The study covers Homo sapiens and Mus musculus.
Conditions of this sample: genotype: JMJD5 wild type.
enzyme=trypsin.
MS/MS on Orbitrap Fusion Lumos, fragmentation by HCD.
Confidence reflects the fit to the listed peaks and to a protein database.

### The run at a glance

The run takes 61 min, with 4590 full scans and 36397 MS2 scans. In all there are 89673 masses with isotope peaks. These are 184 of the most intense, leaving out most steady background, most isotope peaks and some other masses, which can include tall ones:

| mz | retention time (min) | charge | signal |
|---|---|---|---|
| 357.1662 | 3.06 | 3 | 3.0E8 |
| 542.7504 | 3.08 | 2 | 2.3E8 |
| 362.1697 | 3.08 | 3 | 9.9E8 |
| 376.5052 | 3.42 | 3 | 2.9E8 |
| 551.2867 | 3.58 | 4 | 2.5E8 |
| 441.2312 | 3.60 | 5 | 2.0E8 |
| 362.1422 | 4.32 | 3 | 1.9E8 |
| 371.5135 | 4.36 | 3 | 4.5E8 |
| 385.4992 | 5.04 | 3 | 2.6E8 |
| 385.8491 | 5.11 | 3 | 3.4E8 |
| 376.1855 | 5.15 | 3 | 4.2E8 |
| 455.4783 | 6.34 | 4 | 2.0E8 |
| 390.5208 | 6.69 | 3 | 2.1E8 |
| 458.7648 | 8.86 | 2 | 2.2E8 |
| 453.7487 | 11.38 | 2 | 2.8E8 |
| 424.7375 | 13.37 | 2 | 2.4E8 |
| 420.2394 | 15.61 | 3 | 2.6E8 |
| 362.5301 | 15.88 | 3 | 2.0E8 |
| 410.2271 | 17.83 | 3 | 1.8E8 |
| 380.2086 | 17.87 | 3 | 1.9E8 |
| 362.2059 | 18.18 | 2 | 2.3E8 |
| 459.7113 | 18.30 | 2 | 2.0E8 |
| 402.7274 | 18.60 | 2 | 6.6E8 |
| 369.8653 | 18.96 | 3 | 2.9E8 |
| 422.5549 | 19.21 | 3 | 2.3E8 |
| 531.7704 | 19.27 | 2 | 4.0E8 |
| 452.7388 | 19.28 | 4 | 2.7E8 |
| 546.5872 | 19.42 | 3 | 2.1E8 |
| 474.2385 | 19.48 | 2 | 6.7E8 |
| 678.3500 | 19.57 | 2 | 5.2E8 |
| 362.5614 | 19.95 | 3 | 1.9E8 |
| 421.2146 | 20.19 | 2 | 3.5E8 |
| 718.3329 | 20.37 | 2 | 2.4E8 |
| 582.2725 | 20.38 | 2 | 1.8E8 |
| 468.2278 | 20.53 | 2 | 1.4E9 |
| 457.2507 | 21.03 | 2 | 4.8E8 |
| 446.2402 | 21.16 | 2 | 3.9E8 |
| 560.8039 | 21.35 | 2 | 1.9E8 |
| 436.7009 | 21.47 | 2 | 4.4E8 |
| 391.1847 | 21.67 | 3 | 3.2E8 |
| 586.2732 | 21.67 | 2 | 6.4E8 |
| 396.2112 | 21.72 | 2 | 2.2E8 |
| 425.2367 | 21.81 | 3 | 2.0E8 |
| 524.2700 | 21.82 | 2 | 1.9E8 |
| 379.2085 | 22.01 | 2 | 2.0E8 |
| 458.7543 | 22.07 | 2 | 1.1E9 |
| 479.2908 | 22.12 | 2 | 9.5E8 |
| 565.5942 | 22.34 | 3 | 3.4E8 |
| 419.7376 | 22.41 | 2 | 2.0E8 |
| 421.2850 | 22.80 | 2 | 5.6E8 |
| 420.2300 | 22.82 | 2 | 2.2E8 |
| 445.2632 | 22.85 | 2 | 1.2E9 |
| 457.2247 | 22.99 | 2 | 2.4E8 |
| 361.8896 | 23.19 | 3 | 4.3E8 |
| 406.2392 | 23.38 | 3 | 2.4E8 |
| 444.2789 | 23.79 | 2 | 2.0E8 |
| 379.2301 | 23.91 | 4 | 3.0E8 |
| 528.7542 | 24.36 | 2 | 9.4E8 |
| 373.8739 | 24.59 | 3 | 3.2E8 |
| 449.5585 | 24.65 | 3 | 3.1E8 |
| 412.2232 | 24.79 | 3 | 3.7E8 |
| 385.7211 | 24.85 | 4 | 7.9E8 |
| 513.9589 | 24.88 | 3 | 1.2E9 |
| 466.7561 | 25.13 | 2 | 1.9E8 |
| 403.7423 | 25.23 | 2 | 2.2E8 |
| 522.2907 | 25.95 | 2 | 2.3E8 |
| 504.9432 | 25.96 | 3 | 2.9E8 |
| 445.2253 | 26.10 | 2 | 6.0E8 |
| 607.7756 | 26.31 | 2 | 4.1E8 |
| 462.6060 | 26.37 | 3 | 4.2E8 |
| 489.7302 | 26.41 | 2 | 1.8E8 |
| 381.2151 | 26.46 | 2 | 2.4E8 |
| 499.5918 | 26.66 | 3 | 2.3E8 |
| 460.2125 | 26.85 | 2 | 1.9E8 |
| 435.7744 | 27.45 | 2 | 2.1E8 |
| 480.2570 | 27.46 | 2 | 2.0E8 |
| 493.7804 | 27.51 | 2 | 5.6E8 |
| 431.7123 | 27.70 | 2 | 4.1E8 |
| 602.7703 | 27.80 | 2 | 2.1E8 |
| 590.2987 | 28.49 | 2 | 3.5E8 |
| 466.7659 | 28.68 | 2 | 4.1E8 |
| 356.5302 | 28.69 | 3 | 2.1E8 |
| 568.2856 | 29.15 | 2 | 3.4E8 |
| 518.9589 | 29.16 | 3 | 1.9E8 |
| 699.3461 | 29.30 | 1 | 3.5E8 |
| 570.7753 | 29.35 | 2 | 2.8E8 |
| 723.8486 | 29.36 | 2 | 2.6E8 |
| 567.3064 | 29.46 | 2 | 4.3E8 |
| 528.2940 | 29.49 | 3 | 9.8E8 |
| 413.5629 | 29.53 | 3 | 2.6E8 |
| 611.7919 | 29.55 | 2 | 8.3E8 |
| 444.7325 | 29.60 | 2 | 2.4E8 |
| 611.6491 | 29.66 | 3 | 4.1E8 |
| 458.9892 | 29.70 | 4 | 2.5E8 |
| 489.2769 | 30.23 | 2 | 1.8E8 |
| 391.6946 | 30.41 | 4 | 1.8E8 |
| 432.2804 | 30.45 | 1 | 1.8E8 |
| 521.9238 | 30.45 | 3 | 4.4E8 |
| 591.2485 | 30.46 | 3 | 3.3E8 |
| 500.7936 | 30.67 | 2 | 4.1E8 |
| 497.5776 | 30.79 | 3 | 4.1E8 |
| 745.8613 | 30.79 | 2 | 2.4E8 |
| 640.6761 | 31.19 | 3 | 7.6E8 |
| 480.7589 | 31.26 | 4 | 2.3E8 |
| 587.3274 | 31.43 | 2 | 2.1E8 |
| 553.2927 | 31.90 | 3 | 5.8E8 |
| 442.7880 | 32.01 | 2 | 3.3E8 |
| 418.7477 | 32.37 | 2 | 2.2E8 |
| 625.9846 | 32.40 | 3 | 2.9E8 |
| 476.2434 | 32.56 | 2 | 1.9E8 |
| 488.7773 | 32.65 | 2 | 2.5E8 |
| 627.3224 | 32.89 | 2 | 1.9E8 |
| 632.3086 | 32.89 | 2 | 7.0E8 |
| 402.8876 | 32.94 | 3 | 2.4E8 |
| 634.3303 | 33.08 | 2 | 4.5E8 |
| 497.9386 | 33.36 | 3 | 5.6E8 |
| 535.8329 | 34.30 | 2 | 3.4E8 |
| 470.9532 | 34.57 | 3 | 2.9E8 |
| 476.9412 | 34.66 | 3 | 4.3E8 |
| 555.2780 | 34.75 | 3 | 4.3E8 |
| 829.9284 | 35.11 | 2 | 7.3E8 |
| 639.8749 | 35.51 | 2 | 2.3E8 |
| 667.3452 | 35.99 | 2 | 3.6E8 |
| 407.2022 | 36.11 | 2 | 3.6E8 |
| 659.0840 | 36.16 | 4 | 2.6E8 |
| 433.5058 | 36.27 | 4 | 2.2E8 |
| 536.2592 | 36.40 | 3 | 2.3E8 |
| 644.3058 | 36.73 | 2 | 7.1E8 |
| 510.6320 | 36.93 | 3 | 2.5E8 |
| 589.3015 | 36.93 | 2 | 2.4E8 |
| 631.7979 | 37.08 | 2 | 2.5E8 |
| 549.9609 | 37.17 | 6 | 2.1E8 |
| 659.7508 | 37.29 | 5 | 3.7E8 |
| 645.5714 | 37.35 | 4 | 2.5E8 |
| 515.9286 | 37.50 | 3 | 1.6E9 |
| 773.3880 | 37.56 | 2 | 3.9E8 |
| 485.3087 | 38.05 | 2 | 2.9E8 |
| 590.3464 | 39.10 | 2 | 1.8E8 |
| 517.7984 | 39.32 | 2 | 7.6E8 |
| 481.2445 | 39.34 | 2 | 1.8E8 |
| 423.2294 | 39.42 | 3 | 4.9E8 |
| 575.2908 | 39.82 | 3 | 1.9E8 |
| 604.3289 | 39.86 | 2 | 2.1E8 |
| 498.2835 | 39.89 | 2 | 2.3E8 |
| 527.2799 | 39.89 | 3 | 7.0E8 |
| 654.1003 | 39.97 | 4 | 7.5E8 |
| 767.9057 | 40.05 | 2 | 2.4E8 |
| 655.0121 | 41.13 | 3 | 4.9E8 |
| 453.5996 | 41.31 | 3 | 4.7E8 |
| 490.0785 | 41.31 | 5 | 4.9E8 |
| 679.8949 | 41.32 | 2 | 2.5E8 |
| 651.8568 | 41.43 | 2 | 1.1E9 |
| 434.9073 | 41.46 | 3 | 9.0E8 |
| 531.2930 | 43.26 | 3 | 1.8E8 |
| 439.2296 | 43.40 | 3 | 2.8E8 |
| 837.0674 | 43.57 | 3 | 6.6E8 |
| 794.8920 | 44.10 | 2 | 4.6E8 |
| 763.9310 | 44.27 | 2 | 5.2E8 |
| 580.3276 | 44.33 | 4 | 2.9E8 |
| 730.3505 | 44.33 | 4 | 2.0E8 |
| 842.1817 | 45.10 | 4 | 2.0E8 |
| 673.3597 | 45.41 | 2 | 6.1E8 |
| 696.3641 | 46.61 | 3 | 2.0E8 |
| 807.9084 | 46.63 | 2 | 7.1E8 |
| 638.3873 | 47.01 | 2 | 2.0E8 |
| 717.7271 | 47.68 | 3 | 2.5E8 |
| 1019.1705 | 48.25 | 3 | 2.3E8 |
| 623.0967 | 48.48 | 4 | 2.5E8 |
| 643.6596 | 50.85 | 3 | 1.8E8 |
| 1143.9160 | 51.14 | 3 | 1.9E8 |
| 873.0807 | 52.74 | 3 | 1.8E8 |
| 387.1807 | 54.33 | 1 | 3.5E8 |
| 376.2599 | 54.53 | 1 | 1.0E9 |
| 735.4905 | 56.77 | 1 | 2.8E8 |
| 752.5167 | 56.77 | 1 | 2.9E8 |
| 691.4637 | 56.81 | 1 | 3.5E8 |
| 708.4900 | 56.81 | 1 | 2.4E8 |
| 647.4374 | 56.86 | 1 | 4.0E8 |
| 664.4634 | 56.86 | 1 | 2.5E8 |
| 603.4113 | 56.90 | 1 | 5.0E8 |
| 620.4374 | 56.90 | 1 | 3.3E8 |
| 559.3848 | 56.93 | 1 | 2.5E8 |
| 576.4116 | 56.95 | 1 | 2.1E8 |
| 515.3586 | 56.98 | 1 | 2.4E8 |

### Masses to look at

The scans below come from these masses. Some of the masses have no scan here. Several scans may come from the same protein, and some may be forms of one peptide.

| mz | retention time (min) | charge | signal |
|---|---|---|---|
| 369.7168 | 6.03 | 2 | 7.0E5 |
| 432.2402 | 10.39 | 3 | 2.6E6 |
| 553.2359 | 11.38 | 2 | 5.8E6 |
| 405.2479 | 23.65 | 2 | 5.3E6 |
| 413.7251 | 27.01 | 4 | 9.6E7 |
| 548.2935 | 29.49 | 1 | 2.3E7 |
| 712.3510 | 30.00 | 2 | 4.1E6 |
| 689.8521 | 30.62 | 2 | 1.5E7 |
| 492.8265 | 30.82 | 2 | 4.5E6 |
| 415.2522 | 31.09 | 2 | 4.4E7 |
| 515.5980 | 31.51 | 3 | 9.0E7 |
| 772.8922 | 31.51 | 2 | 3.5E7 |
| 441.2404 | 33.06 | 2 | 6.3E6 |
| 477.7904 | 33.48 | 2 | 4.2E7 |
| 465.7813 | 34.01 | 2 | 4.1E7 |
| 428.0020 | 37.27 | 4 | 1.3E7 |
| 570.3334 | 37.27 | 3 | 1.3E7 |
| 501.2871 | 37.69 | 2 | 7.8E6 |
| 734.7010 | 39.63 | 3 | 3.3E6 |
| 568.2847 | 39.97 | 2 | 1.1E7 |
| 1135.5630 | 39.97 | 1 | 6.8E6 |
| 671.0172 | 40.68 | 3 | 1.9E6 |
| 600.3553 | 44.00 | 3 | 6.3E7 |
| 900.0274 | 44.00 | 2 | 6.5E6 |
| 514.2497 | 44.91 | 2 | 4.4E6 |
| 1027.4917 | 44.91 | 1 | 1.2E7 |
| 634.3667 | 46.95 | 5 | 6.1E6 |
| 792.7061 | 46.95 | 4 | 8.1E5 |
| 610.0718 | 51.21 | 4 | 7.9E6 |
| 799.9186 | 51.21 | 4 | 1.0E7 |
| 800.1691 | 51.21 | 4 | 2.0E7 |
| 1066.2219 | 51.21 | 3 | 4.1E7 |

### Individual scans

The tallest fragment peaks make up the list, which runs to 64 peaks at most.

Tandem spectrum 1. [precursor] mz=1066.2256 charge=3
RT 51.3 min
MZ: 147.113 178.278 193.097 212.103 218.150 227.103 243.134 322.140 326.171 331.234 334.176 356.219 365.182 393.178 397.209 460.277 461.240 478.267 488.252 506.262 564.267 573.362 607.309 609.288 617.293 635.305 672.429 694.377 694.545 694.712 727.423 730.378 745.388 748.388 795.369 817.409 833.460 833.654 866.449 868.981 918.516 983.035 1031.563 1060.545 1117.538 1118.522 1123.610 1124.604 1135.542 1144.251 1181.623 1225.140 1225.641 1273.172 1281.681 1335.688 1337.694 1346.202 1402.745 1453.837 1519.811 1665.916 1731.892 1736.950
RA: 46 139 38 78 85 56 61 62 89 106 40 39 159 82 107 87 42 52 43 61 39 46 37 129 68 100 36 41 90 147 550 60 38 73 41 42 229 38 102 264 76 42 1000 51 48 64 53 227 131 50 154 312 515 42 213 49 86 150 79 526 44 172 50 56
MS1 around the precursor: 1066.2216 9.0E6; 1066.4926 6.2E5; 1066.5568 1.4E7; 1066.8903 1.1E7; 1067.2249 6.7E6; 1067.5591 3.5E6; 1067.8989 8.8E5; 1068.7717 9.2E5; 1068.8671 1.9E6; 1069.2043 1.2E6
Peptide: ATGYLELSNWPEVAPDPSVRNVEVIELAK (very strong)
Peaks accounted for: 147.113 y1, 212.103 b3-H2O, 218.150 y2, 227.103 int. PE, 243.134 int. LE, 322.140 int. TGY, 326.171 int. PEV, 331.234 y3, 334.176 int. GYL, 356.219 int. LEL, 365.182 a4, 393.178 b4, 397.209 int. PEVA, 460.277 y4, 478.267 a5, 488.252 b5-H2O, 506.262 b5, 573.362 y5, 607.309 a6, 609.288 int. PEVAPD, 617.293 b6-H2O, 635.305 b6, 672.429 y6, 727.423 y13++, 730.378 b7-H2O, 748.388 b7, 817.409 b8-H2O, 833.460 y15++, 868.981 y16++, 918.516 y17++, 983.035 y18++, 1031.563 y19++, 1060.545 p-NH3+++, 1117.538 b10-H2O, 1118.522 b10-NH3, 1124.604 y20++, 1135.542 b10, 1181.623 y21++, 1225.140 y22++, 1225.641 y22++ isotope, 1273.172 y23-NH3++, 1281.681 y23++, 1337.694 y24-NH3++, 1346.202 y24++, 1402.745 y25++, 1453.837 y13, 1665.916 y15, 1736.950 y16

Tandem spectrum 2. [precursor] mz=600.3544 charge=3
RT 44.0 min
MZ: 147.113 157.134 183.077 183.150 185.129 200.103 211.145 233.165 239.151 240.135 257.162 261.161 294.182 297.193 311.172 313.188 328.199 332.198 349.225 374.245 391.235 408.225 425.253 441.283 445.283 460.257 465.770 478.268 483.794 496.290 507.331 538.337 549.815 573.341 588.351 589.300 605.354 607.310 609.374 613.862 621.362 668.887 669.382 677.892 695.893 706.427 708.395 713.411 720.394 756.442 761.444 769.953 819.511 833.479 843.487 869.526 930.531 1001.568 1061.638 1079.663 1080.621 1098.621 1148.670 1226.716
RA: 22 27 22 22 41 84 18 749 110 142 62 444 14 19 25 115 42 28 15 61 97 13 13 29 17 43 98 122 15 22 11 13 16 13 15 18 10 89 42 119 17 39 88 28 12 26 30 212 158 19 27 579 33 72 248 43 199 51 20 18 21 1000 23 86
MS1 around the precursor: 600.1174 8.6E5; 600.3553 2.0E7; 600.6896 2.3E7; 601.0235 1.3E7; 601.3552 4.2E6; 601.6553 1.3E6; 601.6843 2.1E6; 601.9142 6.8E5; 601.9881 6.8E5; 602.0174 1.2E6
Peptide: IFLAQKPAPLLESPFK (very strong)
Peaks accounted for: 147.113 y1, 157.134 int. LA-CO, 183.150 int. PL-CO, 185.129 int. LA, 200.103 int. AQ, 211.145 int. PL, 233.165 a2, 257.162 int. QK, 261.161 b2, 294.182 y2, 297.193 int. KPA, 313.188 int. LAQ, 328.199 int. AQK, 332.198 int. FLA, 374.245 b3, 391.235 y3, 425.253 int. AQKP, 441.283 int. LAQK, 445.283 b4, 460.257 y4-H2O, 465.770 y8++, 478.268 y4, 483.794 b9++, 549.815 y10++, 573.341 b5, 589.300 y5-H2O, 605.354 y11-NH3++, 607.310 y5, 613.862 y11++, 621.362 int. PAPLLE, 668.887 y12-H2O++, 669.382 y12-NH3++, 677.892 y12++, 713.411 y13++, 720.394 y6, 761.444 y14-NH3++, 769.953 y14++, 833.479 y7, 843.487 y15++, 869.526 b8, 930.531 y8, 1001.568 y9, 1079.663 b10, 1080.621 y10-H2O, 1098.621 y10, 1226.716 y11

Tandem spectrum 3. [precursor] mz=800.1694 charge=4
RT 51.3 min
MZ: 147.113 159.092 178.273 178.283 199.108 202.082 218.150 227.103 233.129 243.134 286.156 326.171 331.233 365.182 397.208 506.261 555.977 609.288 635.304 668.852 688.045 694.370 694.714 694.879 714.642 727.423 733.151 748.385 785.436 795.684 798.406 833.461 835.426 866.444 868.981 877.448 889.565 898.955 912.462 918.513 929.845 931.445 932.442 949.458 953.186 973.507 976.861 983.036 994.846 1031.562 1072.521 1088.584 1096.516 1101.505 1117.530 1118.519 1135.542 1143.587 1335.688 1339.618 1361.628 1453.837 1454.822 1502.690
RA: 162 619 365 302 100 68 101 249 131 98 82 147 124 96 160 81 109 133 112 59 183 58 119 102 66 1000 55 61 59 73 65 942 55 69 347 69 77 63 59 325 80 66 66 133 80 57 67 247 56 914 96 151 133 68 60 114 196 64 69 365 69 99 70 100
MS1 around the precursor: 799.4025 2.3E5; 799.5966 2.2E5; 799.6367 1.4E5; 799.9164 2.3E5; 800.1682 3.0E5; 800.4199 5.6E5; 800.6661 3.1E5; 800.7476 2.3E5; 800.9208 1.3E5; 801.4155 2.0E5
Peptide: ATGYLELSNWPEVAPDPSVRNVEVIELAK at M+1 (very strong)
Peaks accounted for: 147.113 y1, 159.092 imm. W, 199.108 int. PE-CO, 202.082 int. SN, 218.150 y2, 227.103 int. PE, 243.134 int. LE, 326.171 int. PEV, 331.233 y3, 397.208 int. PEVA, 506.261 b5, 555.977 y15+++, 609.288 int. PEVAPD, 635.304 b6, 688.045 y19+++, 727.423 y13++, 748.385 b7, 833.461 y15++, 835.426 b8, 868.981 y16++, 918.513 y17++, 931.445 b9-H2O, 932.442 b9-NH3, 949.458 b9, 983.036 y18++, 1031.562 y19++, 1117.530 b10-H2O, 1118.519 b10-NH3, 1135.542 b10, 1361.628 b12, 1453.837 y13

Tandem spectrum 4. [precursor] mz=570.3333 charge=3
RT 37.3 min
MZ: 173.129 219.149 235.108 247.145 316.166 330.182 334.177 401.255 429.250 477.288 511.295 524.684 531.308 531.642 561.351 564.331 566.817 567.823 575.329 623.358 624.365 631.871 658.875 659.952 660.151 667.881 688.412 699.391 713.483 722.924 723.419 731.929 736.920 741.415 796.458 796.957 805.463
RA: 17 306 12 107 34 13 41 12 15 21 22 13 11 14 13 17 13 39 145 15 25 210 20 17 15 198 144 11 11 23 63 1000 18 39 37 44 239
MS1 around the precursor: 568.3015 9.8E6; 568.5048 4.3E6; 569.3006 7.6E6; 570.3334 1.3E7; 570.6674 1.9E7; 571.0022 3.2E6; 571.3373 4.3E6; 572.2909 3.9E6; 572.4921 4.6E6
Peptide: VFSLIQQAVTRYRK (very strong)
Peaks accounted for: 219.149 a2, 235.108 int. FS, 247.145 b2, 316.166 b3-H2O, 334.177 b3, 429.250 b4-H2O, 511.295 y8++, 564.331 p-H2O+++, 566.817 y9-NH3++, 575.329 y9++, 623.358 y10-NH3++, 631.871 y10++, 722.924 y12-H2O++, 731.929 y12++, 796.458 y13-H2O++, 796.957 y13-NH3++, 805.463 y13++

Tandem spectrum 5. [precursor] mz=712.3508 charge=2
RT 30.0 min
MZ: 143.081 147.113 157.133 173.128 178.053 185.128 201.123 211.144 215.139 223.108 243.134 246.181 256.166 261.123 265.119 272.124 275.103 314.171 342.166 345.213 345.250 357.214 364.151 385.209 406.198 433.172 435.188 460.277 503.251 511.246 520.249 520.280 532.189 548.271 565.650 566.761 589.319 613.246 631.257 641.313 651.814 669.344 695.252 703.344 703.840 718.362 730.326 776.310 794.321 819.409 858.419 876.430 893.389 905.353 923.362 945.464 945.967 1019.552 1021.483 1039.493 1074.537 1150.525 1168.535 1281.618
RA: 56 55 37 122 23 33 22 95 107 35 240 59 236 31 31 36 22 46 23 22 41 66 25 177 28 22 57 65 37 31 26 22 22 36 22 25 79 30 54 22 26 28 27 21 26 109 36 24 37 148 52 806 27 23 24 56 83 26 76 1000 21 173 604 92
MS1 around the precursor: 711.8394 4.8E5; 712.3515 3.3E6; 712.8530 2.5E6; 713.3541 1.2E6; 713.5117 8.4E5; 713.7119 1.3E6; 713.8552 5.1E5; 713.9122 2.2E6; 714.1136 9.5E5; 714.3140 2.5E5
Peptide: AAIEYGTEEDVVK (very strong)
Peaks accounted for: 143.081 b2, 147.113 y1, 157.133 int. AI-CO, 185.128 int. AI, 215.139 int. IE-CO, 243.134 int. IE, 246.181 y2, 256.166 b3, 314.171 int. AIE, 345.250 y3, 357.214 a4, 385.209 b4, 406.198 int. IEY, 460.277 y4, 511.246 y9-H2O++, 520.249 y9++, 520.280 a5, 548.271 b5, 589.319 y5, 641.313 y11++, 703.344 p-H2O++, 703.840 p-NH3++, 718.362 y6, 819.409 y7, 858.419 y8-H2O, 876.430 y8, 1021.483 y9-H2O, 1039.493 y9, 1150.525 y10-H2O, 1168.535 y10, 1281.618 y11

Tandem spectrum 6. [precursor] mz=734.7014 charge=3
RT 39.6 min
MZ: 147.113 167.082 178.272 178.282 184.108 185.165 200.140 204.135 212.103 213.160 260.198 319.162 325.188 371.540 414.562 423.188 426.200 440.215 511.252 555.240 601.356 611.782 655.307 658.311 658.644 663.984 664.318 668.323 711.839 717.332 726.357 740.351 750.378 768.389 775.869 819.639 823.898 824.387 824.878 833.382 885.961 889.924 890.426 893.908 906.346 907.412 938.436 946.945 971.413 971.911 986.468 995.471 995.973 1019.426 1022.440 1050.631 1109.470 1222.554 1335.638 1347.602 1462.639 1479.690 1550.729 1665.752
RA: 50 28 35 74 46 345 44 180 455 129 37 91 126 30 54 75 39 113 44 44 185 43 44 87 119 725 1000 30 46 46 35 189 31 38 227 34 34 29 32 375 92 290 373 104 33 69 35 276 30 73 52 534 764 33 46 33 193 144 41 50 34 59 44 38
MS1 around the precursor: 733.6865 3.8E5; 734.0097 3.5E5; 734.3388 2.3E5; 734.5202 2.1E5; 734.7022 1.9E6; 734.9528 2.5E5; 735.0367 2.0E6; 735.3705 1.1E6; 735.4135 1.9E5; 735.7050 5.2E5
Peptide: IVPNIDAGSIISDTERSDDGK (very strong)
Peaks accounted for: 147.113 y1, 184.108 int. PN-CO, 185.165 a2, 204.135 y2, 212.103 int. PN, 213.160 b2, 319.162 y3, 325.188 int. PNI, 440.215 int. PNID, 511.252 int. PNIDA, 555.240 y10++, 611.782 y11++, 663.984 y19+++, 664.318 y19+++ isotope, 668.323 y12++, 711.839 y13++, 740.351 y14++, 775.869 y15++, 833.382 y16++, 889.924 y17++, 890.426 y17++ isotope, 907.412 y8, 938.436 y18-NH3++, 946.945 y18++, 986.468 y19-H2O++, 995.471 y19++, 995.973 y19++ isotope, 1022.440 y9, 1109.470 y10, 1222.554 y11, 1335.638 y12, 1479.690 y14, 1550.729 y15, 1665.752 y16

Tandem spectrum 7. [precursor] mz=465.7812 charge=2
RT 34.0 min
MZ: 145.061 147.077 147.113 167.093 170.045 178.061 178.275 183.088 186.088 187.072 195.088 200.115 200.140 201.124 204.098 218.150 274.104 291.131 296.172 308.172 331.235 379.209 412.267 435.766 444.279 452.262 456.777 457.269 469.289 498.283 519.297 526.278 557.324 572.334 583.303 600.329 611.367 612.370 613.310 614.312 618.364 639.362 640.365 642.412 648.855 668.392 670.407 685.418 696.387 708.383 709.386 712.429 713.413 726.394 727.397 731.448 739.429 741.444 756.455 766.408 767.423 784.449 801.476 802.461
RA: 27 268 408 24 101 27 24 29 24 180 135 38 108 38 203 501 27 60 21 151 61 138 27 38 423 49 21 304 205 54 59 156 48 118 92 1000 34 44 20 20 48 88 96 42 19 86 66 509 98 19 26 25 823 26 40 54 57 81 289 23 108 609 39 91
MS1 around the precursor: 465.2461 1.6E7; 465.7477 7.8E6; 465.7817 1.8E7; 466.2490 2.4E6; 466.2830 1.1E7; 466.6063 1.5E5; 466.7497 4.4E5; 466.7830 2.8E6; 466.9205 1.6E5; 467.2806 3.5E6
Peptide: (+43.01)-RIVGMIAK (strong)
Peaks accounted for: 147.113 y1, 200.115 b1, 200.140 y2-H2O, 201.124 y2-NH3, 218.150 y2, 296.172 b2-NH3, 331.235 y3, 412.267 b3, 452.262 b4-NH3, 456.777 p-H2O++, 457.269 p-NH3++, 469.289 b4, 519.297 y5, 572.334 a5, 583.303 b5-NH3, 600.329 b5, 618.364 y6, 685.418 a6, 696.387 b6-NH3, 713.413 b6, 731.448 y7, 756.455 a7, 767.423 b7-NH3, 784.449 b7

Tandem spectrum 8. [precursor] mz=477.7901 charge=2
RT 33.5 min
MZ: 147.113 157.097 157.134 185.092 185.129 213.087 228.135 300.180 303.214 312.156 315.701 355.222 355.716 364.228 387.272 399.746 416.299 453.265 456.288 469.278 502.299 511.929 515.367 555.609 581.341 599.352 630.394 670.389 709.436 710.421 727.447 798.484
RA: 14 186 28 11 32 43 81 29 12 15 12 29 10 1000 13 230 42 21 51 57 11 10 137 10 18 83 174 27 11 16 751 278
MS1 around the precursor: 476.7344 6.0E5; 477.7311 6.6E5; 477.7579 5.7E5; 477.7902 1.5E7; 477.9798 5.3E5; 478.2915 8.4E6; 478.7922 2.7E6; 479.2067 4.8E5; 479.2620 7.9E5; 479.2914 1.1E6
Peptide: (+43.01)-IAPDVLRK (moderate)
Peaks accounted for: 147.113 y1, 157.097 b1, 185.092 int. PD-CO, 213.087 int. PD, 228.135 b2, 303.214 y2, 312.156 int. PDV, 315.701 y5++, 355.222 y6-H2O++, 355.716 y6-NH3++, 364.228 y6++, 399.746 y7++, 416.299 y3, 469.278 p-NH3++, 515.367 y4, 581.341 int. PDVLR, 630.394 y5, 709.436 y6-H2O, 710.421 y6-NH3, 727.447 y6, 798.484 y7

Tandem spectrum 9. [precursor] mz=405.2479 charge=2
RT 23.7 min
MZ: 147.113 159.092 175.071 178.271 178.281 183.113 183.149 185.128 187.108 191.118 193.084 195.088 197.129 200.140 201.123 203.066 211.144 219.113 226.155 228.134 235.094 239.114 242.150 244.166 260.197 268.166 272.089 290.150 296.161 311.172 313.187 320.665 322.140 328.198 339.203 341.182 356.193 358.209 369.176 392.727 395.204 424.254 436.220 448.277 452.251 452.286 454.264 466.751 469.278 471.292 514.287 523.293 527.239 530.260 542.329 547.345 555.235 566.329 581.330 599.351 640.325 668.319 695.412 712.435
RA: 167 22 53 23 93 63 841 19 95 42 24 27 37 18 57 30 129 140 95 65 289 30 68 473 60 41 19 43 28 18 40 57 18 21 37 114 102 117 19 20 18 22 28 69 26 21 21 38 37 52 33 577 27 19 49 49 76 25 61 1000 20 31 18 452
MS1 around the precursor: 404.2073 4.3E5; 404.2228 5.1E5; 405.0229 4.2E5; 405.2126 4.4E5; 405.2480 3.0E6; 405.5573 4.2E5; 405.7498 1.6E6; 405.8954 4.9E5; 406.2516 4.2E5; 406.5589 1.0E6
Peptide: PIGALNPK (very strong)
Peaks accounted for: 147.113 y1, 183.149 a2, 185.128 int. AL, 200.140 int. LN-CO, 211.144 b2, 226.155 y2-H2O, 228.134 int. LN, 242.150 int. IGA, 244.166 y2, 268.166 b3, 339.203 b4, 341.182 y3-NH3, 356.193 int. GALN, 358.209 y3, 452.286 b5, 454.264 y4-NH3, 471.292 y4, 542.329 y5, 566.329 b6, 599.351 y6, 695.412 y7-NH3, 712.435 y7

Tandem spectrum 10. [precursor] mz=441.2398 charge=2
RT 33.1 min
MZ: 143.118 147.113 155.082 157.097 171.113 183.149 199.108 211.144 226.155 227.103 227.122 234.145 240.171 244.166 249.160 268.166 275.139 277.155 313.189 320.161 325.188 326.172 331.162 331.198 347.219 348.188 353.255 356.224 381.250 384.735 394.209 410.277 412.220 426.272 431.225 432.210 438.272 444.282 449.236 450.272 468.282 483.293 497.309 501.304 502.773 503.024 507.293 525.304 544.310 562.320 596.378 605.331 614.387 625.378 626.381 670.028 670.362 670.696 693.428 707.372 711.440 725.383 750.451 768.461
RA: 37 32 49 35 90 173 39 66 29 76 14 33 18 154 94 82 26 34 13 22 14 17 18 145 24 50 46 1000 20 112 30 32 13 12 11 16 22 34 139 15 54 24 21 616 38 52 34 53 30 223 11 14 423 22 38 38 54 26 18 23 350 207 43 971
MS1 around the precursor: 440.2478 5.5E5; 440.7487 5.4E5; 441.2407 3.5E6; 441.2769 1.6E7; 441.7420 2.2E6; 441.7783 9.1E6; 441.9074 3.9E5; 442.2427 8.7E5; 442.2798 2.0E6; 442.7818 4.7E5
Peptide: (+43.01)-LYLTNSK (weak)
Peaks accounted for: 147.113 y1, 157.097 b1, 234.145 y2, 320.161 b2, 331.162 y3-NH3, 348.188 y3, 431.225 y4-H2O, 432.210 y4-NH3, 449.236 y4, 544.310 y5-H2O, 562.320 y5, 707.372 y6-H2O, 725.383 y6

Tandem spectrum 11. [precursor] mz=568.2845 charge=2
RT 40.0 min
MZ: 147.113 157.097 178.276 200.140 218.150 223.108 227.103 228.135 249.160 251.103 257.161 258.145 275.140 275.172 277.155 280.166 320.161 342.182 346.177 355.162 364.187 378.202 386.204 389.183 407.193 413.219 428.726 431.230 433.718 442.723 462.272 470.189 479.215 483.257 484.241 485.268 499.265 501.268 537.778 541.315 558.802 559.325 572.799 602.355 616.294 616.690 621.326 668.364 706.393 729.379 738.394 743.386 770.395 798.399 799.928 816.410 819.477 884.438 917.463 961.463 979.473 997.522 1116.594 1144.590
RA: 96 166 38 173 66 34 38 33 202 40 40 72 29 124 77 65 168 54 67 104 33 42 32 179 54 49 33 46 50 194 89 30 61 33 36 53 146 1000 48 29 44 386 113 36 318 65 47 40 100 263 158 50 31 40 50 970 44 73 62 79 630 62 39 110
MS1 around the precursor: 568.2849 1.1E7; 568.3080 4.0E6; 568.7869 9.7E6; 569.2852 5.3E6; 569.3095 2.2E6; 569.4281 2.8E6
Peptide: (+43.01)-LYSLDPEQK (strong)
Peaks accounted for: 147.113 y1, 157.097 b1, 223.108 int. YS-CO, 227.103 int. PE, 251.103 int. YS, 257.161 y2-H2O, 258.145 y2-NH3, 275.172 y2, 320.161 b2, 346.177 int. YSL-H2O, 355.162 int. PEQ, 364.187 int. YSL, 386.204 y3-H2O, 389.183 b3-H2O, 407.193 b3, 470.189 int. DPEQ, 479.215 int. YSLD, 483.257 y4-H2O, 484.241 y4-NH3, 501.268 y4, 616.294 y5, 729.379 y6, 798.399 y7-H2O, 816.410 y7, 961.463 y8-H2O, 979.473 y8

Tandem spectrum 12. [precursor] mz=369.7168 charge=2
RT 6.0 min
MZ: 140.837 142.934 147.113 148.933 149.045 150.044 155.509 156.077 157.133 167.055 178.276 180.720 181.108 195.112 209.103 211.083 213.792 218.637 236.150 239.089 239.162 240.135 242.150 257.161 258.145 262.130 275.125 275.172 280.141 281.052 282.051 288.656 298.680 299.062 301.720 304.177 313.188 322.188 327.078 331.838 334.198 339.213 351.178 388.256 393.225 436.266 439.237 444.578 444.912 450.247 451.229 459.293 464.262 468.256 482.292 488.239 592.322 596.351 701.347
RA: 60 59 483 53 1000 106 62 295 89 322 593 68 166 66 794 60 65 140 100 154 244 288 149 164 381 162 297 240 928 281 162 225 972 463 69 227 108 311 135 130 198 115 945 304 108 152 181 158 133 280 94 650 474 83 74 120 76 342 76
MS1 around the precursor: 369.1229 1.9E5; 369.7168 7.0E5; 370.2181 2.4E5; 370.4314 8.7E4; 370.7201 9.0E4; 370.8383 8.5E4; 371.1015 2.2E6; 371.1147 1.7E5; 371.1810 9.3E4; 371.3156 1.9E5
Peptide: AAHAIQK (very strong)
Peaks accounted for: 147.113 y1, 181.108 int. AH-CO, 209.103 int. AH, 242.150 int. IQ, 257.161 y2-H2O, 258.145 y2-NH3, 262.130 b3-H2O, 275.172 y2, 280.141 b3, 298.680 y5++, 313.188 int. AIQ, 322.188 int. HAI, 334.198 y6++, 351.178 b4, 388.256 y3, 393.225 int. AHAI, 436.266 a5, 450.247 int. HAIQ, 459.293 y4, 464.262 b5, 592.322 b6, 596.351 y5

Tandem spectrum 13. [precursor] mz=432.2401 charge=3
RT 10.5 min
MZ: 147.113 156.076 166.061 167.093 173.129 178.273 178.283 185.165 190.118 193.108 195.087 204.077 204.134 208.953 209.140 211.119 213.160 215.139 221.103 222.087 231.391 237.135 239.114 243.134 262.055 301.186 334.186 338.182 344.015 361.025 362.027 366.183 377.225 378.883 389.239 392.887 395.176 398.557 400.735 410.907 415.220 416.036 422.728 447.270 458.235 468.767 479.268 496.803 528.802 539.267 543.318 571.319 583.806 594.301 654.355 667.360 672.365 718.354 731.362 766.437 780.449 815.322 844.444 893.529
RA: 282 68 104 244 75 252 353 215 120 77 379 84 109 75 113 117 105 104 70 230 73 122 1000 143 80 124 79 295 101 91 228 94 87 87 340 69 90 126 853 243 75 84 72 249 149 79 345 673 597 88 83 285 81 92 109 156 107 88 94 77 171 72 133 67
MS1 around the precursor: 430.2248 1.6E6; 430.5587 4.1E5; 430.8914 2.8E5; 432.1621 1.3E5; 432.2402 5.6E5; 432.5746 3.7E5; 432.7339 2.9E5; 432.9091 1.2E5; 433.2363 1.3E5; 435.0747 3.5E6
Peptide: THVLLHRM(+15.99)SGK (very strong)
Peaks accounted for: 147.113 y1, 204.134 y2, 211.119 a2, 221.103 b2-H2O, 239.114 b2, 334.186 y6-CH4SO++, 338.182 b3, 366.183 y6++, 398.557 y10+++, 410.907 p-CH4SO+++, 422.728 y7++, 447.270 y8-CH4SO++, 479.268 y8++, 496.803 y9-CH4SO++, 528.802 y9++, 594.301 y5, 667.360 y6-CH4SO, 731.362 y6, 780.449 y7-CH4SO, 844.444 y7, 893.529 y8-CH4SO

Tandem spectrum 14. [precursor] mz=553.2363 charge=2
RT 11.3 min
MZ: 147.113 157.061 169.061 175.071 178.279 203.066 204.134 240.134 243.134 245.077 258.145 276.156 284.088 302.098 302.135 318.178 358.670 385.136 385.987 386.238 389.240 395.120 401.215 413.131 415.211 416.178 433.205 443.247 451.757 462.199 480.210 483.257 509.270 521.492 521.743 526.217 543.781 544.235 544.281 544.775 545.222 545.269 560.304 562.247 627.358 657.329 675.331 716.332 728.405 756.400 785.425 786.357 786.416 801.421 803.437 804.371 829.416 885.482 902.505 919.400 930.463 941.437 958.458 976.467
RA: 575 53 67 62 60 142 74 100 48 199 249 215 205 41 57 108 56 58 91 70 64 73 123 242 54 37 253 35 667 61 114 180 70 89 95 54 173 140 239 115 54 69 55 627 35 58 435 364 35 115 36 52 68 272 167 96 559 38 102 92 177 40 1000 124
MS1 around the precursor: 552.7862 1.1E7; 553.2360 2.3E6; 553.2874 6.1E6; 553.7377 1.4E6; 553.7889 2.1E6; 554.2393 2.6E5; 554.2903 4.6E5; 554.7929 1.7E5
Peptide: EGDELEDNGK (very strong)
Peaks accounted for: 147.113 y1, 169.061 b2-H2O, 204.134 y2, 284.088 b3-H2O, 302.098 b3, 318.178 y3, 413.131 b4-H2O, 416.178 y4-NH3, 433.205 y4, 526.217 b5-H2O, 545.222 y5-NH3, 562.247 y5, 675.331 y6, 786.357 y7-H2O, 804.371 y7, 919.400 y8
Apparently also in the isolation window: SDVSRGNLEK (2+, m/z 552.79): 203.066 b2, 276.156 y2, 302.135 b3, 389.240 y3, 545.269 b5, 560.304 y5, 716.332 b7, 803.437 y7, 829.416 b8, 902.505 y8, 958.458 b9

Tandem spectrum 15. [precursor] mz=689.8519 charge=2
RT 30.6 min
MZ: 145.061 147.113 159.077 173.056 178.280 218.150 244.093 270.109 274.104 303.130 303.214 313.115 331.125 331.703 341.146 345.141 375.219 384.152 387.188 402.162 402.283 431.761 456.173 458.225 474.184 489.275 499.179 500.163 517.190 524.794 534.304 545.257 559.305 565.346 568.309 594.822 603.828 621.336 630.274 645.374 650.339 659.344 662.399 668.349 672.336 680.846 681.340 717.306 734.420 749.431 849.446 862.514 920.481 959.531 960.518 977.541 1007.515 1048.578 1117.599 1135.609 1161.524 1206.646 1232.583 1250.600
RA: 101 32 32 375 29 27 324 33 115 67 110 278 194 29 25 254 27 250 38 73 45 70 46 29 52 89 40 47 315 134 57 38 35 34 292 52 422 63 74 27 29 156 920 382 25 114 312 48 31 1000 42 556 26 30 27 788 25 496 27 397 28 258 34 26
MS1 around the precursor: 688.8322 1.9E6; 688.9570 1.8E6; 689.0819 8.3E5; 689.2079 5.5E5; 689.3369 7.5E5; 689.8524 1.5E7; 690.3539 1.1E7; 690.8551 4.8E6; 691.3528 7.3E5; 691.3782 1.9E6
Peptide: (+43.01)-EASADLSPYVRK (strong)
Peaks accounted for: 145.061 a1, 147.113 y1, 159.077 int. AS, 173.056 b1, 244.093 b2, 274.104 int. SAD, 303.130 a3, 303.214 y2, 313.115 b3-H2O, 331.125 b3, 345.141 int. ASAD, 375.219 y6++, 384.152 b4-H2O, 387.188 int. SADL, 402.162 b4, 402.283 y3, 431.761 y7++, 489.275 y8++, 499.179 b5-H2O, 517.190 b5, 524.794 y9++, 559.305 y10-H2O++, 565.346 y4, 568.309 y10++, 594.822 y11-H2O++, 603.828 y11++, 630.274 b6, 645.374 y5-NH3, 662.399 y5, 680.846 p-H2O++, 681.340 p-NH3++, 717.306 b7, 749.431 y6, 862.514 y7, 959.531 y8-H2O, 960.518 y8-NH3, 977.541 y8, 1048.578 y9, 1117.599 y10-H2O, 1135.609 y10, 1206.646 y11, 1232.583 b11

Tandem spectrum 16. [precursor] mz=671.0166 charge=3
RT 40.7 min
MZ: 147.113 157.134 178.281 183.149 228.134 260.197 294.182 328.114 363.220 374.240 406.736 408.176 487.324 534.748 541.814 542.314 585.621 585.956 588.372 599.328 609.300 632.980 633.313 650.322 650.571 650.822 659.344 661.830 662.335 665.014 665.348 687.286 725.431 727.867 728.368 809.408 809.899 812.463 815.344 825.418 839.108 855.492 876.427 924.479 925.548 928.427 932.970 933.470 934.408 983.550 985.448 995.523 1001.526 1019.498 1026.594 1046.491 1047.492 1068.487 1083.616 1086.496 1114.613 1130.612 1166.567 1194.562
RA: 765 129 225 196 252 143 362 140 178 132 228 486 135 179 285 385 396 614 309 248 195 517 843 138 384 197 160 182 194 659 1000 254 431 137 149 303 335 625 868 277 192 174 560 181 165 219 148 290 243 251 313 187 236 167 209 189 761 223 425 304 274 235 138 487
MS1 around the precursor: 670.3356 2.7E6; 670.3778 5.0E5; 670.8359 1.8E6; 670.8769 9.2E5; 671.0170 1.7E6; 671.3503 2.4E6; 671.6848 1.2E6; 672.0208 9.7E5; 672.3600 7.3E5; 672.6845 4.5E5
Peptide: DRDH(+15.99)FQLGTLSHTLNIK (moderate)
Peaks accounted for: 147.113 y1, 228.134 int. LN, 260.197 y2, 363.220 y6++, 374.240 y3, 406.736 y7++, 408.176 b6++, 487.324 y4, 534.748 b9-H2O++, 542.314 y10++, 588.372 y5, 665.014 p-H2O+++, 665.348 p-NH3+++, 687.286 b5, 725.431 y6, 812.463 y7, 815.344 b6, 876.427 b15++, 925.548 y8, 928.427 b7, 932.970 b16++, 933.470 b16++ isotope, 985.448 b8, 1026.594 y9, 1068.487 b9-H2O, 1083.616 y10, 1086.496 b9

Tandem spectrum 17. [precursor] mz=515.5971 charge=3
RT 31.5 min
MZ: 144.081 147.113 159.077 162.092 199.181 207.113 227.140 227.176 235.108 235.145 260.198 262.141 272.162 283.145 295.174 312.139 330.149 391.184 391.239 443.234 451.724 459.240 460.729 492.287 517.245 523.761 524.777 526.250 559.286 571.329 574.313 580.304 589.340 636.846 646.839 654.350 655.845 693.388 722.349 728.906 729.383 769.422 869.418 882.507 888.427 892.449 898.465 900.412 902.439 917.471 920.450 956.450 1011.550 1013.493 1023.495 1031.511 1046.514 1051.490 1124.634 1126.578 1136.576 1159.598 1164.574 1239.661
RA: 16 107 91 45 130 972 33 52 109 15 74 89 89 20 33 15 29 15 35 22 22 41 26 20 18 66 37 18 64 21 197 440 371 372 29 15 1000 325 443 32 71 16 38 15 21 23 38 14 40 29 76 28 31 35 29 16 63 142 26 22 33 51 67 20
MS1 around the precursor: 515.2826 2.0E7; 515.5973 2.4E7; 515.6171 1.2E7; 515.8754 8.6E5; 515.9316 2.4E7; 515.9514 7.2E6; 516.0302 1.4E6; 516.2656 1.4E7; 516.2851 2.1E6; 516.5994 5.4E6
Peptide: SFYVRSTDPTMIK (very strong)
Peaks accounted for: 147.113 y1, 207.113 a2, 235.108 b2, 260.198 y2, 295.174 y5++, 312.139 int. PTM-H2O, 330.149 int. PTM, 391.239 y3, 443.234 int. PTMI, 492.287 y4, 524.777 y9++, 571.329 y5-H2O, 574.313 y10++, 589.340 y5, 646.839 y11-H2O++, 655.845 y11++, 729.383 y12++, 892.449 y8, 956.450 b8
Apparently also in the isolation window: SALIIEQRELEDK (3+, m/z 515.28): 159.077 b2, 262.141 y2, 272.162 b3, 391.184 y3, 917.471 y7, 1046.514 y8, 1159.598 y9

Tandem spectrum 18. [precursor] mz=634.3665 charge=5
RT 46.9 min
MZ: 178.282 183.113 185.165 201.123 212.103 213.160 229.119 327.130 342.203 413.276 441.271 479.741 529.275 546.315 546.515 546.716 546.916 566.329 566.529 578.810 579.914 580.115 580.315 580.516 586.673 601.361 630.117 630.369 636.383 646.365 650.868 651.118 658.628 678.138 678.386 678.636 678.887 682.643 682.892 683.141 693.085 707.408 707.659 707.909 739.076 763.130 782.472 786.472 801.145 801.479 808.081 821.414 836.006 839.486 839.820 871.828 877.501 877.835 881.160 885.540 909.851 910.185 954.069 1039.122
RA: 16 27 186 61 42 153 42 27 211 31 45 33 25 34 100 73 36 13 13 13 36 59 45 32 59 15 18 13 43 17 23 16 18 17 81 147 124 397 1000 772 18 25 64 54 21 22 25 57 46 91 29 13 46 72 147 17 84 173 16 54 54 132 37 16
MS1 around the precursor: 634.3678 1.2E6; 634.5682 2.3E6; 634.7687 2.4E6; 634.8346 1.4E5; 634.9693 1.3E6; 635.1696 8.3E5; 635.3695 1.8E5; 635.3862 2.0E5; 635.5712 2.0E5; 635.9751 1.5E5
Peptide: LVEVPNDGGPLGIHVVPFSARGGRTLGLLVK (strong)
Peaks accounted for: 185.165 a2, 212.103 int. GGP, 213.160 b2, 327.130 int. PND, 342.203 b3, 413.276 a4, 441.271 b4, 636.383 y18+++, 693.085 y20+++, 763.130 y22+++, 786.472 y15++, 801.145 y24+++, 801.479 y24+++ isotope, 836.006 y16++, 839.486 y25+++, 839.820 y25+++ isotope, 877.501 y26+++, 877.835 y26+++ isotope, 885.540 y17++, 909.851 y27+++, 910.185 y27+++ isotope, 954.069 y18++, 1039.122 y20++

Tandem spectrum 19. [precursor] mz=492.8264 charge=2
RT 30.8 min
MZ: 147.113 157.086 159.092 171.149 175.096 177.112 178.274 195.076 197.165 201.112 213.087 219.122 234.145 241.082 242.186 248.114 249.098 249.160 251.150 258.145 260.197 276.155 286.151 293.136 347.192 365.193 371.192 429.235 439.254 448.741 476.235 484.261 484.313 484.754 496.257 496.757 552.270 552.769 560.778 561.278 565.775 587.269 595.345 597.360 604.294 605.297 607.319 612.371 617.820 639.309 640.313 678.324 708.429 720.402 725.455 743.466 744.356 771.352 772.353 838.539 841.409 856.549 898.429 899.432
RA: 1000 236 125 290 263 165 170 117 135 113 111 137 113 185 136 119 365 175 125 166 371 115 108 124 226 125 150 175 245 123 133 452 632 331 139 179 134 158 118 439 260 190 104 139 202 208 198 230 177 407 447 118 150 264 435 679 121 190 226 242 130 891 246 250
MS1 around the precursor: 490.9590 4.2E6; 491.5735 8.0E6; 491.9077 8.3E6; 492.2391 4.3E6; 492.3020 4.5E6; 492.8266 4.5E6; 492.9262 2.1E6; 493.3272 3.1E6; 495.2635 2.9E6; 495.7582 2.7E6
Peptide: KLEQLLIK (moderate); alternatively KLEQLLLK (very weak)
I/L variants: identical fragment masses.
Peaks accounted for, assuming the first: 147.113 y1, 242.186 b2, 260.197 y2, 371.192 int. LEQ, 484.313 p-NH3++, 595.345 b5-NH3, 612.371 b5, 708.429 b6-NH3, 725.455 b6, 743.466 y6, 838.539 b7, 856.549 y7

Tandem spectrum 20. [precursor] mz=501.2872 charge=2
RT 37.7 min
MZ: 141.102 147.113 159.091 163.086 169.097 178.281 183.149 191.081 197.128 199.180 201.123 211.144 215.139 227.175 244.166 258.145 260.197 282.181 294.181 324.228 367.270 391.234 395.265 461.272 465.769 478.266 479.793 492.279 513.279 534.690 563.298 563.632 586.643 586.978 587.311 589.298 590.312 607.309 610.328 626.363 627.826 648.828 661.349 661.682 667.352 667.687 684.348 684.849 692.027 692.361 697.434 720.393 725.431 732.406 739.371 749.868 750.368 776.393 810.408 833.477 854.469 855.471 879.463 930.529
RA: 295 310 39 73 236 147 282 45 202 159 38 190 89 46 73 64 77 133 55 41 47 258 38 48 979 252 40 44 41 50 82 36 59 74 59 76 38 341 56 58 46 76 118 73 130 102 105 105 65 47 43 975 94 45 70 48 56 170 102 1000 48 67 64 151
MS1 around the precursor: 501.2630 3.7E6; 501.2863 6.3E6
Relative to scan 2, this peptide measures about 797.48 Da lighter. Shared peaks include that scan's y2, y3, y4, y5, y6, y7, y8 and y8++. Shifted by that mass: that scan's b10 to 282.181 (b3 here).
Peptide: APLLESPFK (very strong)
Peaks accounted for: 141.102 a2, 147.113 y1, 169.097 b2, 183.149 int. PL-CO, 199.180 int. LL-CO, 211.144 int. PL, 227.175 int. LL, 282.181 b3, 294.181 y2, 324.228 int. PLL, 367.270 a4, 391.234 y3, 395.265 b4, 465.769 y8++, 478.266 y4, 492.279 p-H2O++, 589.298 y5-H2O, 607.309 y5, 720.393 y6, 833.477 y7, 930.529 y8

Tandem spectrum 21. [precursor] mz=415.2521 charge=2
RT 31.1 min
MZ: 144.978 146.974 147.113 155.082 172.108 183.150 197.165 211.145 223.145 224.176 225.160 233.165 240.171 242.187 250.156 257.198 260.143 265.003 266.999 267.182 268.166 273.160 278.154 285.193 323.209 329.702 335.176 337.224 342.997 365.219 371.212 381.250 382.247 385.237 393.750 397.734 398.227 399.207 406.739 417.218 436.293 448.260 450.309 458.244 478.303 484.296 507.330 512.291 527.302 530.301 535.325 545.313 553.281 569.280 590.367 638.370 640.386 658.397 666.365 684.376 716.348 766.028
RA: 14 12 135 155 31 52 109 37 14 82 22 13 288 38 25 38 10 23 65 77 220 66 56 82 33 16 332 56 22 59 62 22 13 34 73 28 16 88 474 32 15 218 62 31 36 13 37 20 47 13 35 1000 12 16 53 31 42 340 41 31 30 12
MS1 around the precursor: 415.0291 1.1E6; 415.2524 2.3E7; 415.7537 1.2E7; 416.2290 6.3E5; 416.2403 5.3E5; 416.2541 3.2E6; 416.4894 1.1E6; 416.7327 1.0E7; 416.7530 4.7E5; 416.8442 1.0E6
Peptide: (+43.01)-KLPIGMK (strong)
Peaks accounted for: 147.113 y1, 172.108 b1, 183.150 int. LP-CO, 211.145 int. LP, 257.198 a2, 260.143 y2-H2O, 267.182 b2-H2O, 268.166 b2-NH3, 273.160 y5++, 278.154 y2, 285.193 b2, 329.702 y6++, 335.176 y3, 365.219 b3-NH3, 381.250 int. LPIG, 382.247 b3, 399.207 int. PIGM, 406.739 p-NH3++, 448.260 y4, 478.303 b4-NH3, 535.325 b5-NH3, 545.313 y5, 658.397 y6, 666.365 b6-NH3

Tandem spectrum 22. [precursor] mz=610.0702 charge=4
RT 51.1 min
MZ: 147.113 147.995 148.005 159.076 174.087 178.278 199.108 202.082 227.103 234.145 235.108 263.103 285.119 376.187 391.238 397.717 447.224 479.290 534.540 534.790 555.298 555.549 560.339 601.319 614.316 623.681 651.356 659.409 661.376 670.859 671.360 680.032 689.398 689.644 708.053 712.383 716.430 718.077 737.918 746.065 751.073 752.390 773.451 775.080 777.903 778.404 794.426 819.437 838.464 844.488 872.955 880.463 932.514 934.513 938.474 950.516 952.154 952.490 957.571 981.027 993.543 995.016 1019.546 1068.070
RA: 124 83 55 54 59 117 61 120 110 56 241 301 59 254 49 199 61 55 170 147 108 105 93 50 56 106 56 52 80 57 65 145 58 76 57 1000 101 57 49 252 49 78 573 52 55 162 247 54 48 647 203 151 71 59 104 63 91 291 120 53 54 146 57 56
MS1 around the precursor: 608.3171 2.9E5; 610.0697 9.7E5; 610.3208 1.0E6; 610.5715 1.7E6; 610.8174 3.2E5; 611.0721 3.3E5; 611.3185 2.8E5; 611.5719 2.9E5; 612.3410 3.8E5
Peptide: NSTPSAELMEVRRLFLSDMIK (strong)
Peaks accounted for: 147.113 y1, 174.087 a2, 202.082 b2, 285.119 b3-H2O, 391.238 y3, 534.540 y18++++, 534.790 y18++++ isotope, 680.032 y17+++, 689.398 y11++, 712.383 y18+++, 746.065 y19+++, 775.080 y20+++, 1019.546 y17++, 1068.070 y18++
Apparently also in the isolation window: DFLAGGVAAAISK (2+, m/z 610.34): 234.145 y2, 263.103 b2, 376.187 b3, 447.224 b4, 560.339 y6, 659.409 y7, 716.430 y8, 773.451 y9, 844.488 y10, 957.571 y11

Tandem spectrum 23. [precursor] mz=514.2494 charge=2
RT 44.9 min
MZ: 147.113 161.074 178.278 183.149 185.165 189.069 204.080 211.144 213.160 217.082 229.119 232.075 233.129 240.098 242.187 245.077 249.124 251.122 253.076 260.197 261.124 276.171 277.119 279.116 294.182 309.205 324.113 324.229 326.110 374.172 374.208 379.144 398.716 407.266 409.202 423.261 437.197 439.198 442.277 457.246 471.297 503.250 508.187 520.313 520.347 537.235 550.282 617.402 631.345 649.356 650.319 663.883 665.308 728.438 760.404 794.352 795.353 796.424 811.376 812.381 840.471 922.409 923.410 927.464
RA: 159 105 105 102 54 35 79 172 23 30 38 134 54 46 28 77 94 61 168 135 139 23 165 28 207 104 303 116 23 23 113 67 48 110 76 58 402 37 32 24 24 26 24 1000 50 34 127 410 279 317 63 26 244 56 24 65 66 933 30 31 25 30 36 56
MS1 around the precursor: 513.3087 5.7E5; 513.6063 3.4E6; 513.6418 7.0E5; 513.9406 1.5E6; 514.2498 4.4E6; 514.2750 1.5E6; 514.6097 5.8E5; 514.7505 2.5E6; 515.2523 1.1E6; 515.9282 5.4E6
Peptide: (+43.01)-GMFEPYLK (strong)
Peaks accounted for: 147.113 y1, 204.080 a2, 232.075 b2, 233.129 int. PY-CO, 242.187 y2-H2O, 249.124 int. FE-CO, 251.122 int. MF-CO, 260.197 y2, 261.124 int. PY, 277.119 int. FE, 279.116 int. MF, 374.172 int. FEP, 374.208 int. PYL, 379.144 b3, 398.716 y6++, 423.261 y3, 503.250 int. EPYL, 508.187 b4, 520.313 y4, 537.235 int. FEPY, 631.345 y5-H2O, 649.356 y5, 796.424 y6, 927.464 y7

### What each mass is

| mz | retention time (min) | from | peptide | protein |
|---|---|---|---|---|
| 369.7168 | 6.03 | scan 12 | AAHAIQK | AP3B1 |
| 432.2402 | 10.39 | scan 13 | THVLLHRM(+15.99)SGK | AP3B1 |
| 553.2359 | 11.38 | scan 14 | EGDELEDNGK | AP3B1 |
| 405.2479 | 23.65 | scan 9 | PIGALNPK | NBEA (or a close relative) |
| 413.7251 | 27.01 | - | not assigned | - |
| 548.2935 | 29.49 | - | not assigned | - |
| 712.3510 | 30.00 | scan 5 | AAIEYGTEEDVVK | NBEA |
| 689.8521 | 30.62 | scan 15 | (+43.01)-EASADLSPYVRK | AP3B1 |
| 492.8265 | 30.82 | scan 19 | KLEQLLIK (I or L uncertain) | ZZZ3 |
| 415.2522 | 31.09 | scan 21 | (+43.01)-KLPIGMK | AP3B1 |
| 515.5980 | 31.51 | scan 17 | SFYVRSTDPTMIK | AP3B1 |
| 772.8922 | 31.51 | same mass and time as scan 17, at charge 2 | SFYVRSTDPTMIK | AP3B1 |
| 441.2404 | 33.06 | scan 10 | (+43.01)-LYLTNSK (only a guess) | AP3B1 (or a close relative), if the peptide is right |
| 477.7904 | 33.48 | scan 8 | (+43.01)-IAPDVLRK (uncertain) | AP3B1 (or a close relative), if the peptide is right |
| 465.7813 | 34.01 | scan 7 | (+43.01)-RIVGMIAK | AP3B1 |
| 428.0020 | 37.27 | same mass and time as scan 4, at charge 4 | VFSLIQQAVTRYRK | PARD3 |
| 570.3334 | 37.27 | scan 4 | VFSLIQQAVTRYRK | PARD3 |
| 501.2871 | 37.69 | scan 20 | APLLESPFK | AP3B1 |
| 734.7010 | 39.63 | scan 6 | IVPNIDAGSIISDTERSDDGK | NBEA |
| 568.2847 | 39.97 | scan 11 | (+43.01)-LYSLDPEQK | AP3B1 |
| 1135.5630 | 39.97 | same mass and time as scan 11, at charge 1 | (+43.01)-LYSLDPEQK | AP3B1 |
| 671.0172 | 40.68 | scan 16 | DRDH(+15.99)FQLGTLSHTLNIK (uncertain) | AP3B1, if the peptide is right |
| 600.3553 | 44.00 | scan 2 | IFLAQKPAPLLESPFK | AP3B1 |
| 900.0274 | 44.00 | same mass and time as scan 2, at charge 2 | IFLAQKPAPLLESPFK | AP3B1 |
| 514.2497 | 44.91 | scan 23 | (+43.01)-GMFEPYLK | AP3B1 (or a close relative) |
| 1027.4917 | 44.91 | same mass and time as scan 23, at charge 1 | (+43.01)-GMFEPYLK | AP3B1 (or a close relative) |
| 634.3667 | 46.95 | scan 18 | LVEVPNDGGPLGIHVVPFSARGGRTLGLLVK | PARD3 |
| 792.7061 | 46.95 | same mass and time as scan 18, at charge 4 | LVEVPNDGGPLGIHVVPFSARGGRTLGLLVK | PARD3 |
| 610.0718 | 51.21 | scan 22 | NSTPSAELMEVRRLFLSDMIK | NBEA |
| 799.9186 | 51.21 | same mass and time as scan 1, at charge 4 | ATGYLELSNWPEVAPDPSVRNVEVIELAK | AP3B1 |
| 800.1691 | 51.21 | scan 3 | ATGYLELSNWPEVAPDPSVRNVEVIELAK at M+1 | AP3B1 |
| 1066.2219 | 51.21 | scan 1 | ATGYLELSNWPEVAPDPSVRNVEVIELAK | AP3B1 |

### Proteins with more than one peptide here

- Scans 1, 2, 3, 7, 11, 12, 13, 14, 15, 17, 20, 21 and 23: 12 peptides of AP-3 complex subunit beta-1 (AP3B1, O00203). These scans cover residues 65-72, 157-168, 170-185, 262-271, 366-386, 597-612, 630-658, 870-880 and 923-929 of its 1094 residues. 1 of the peptides could also come from a close relative. Scans 8, 10 and 16 may belong here too.
- Scans 4 and 18: 2 peptides of Partitioning defective 3 homolog (PARD3, Q8TEW0). These scans cover residues 23-36 and 274-304 of its 1356 residues.
- Scans 5, 6, 9 and 22: 4 peptides of Neurobeachin (NBEA, Q8NFP9). These scans cover residues 854-874, 1251-1271, 2097-2109 and 2346-2353 of its 2946 residues. 1 of the peptides could also come from a close relative.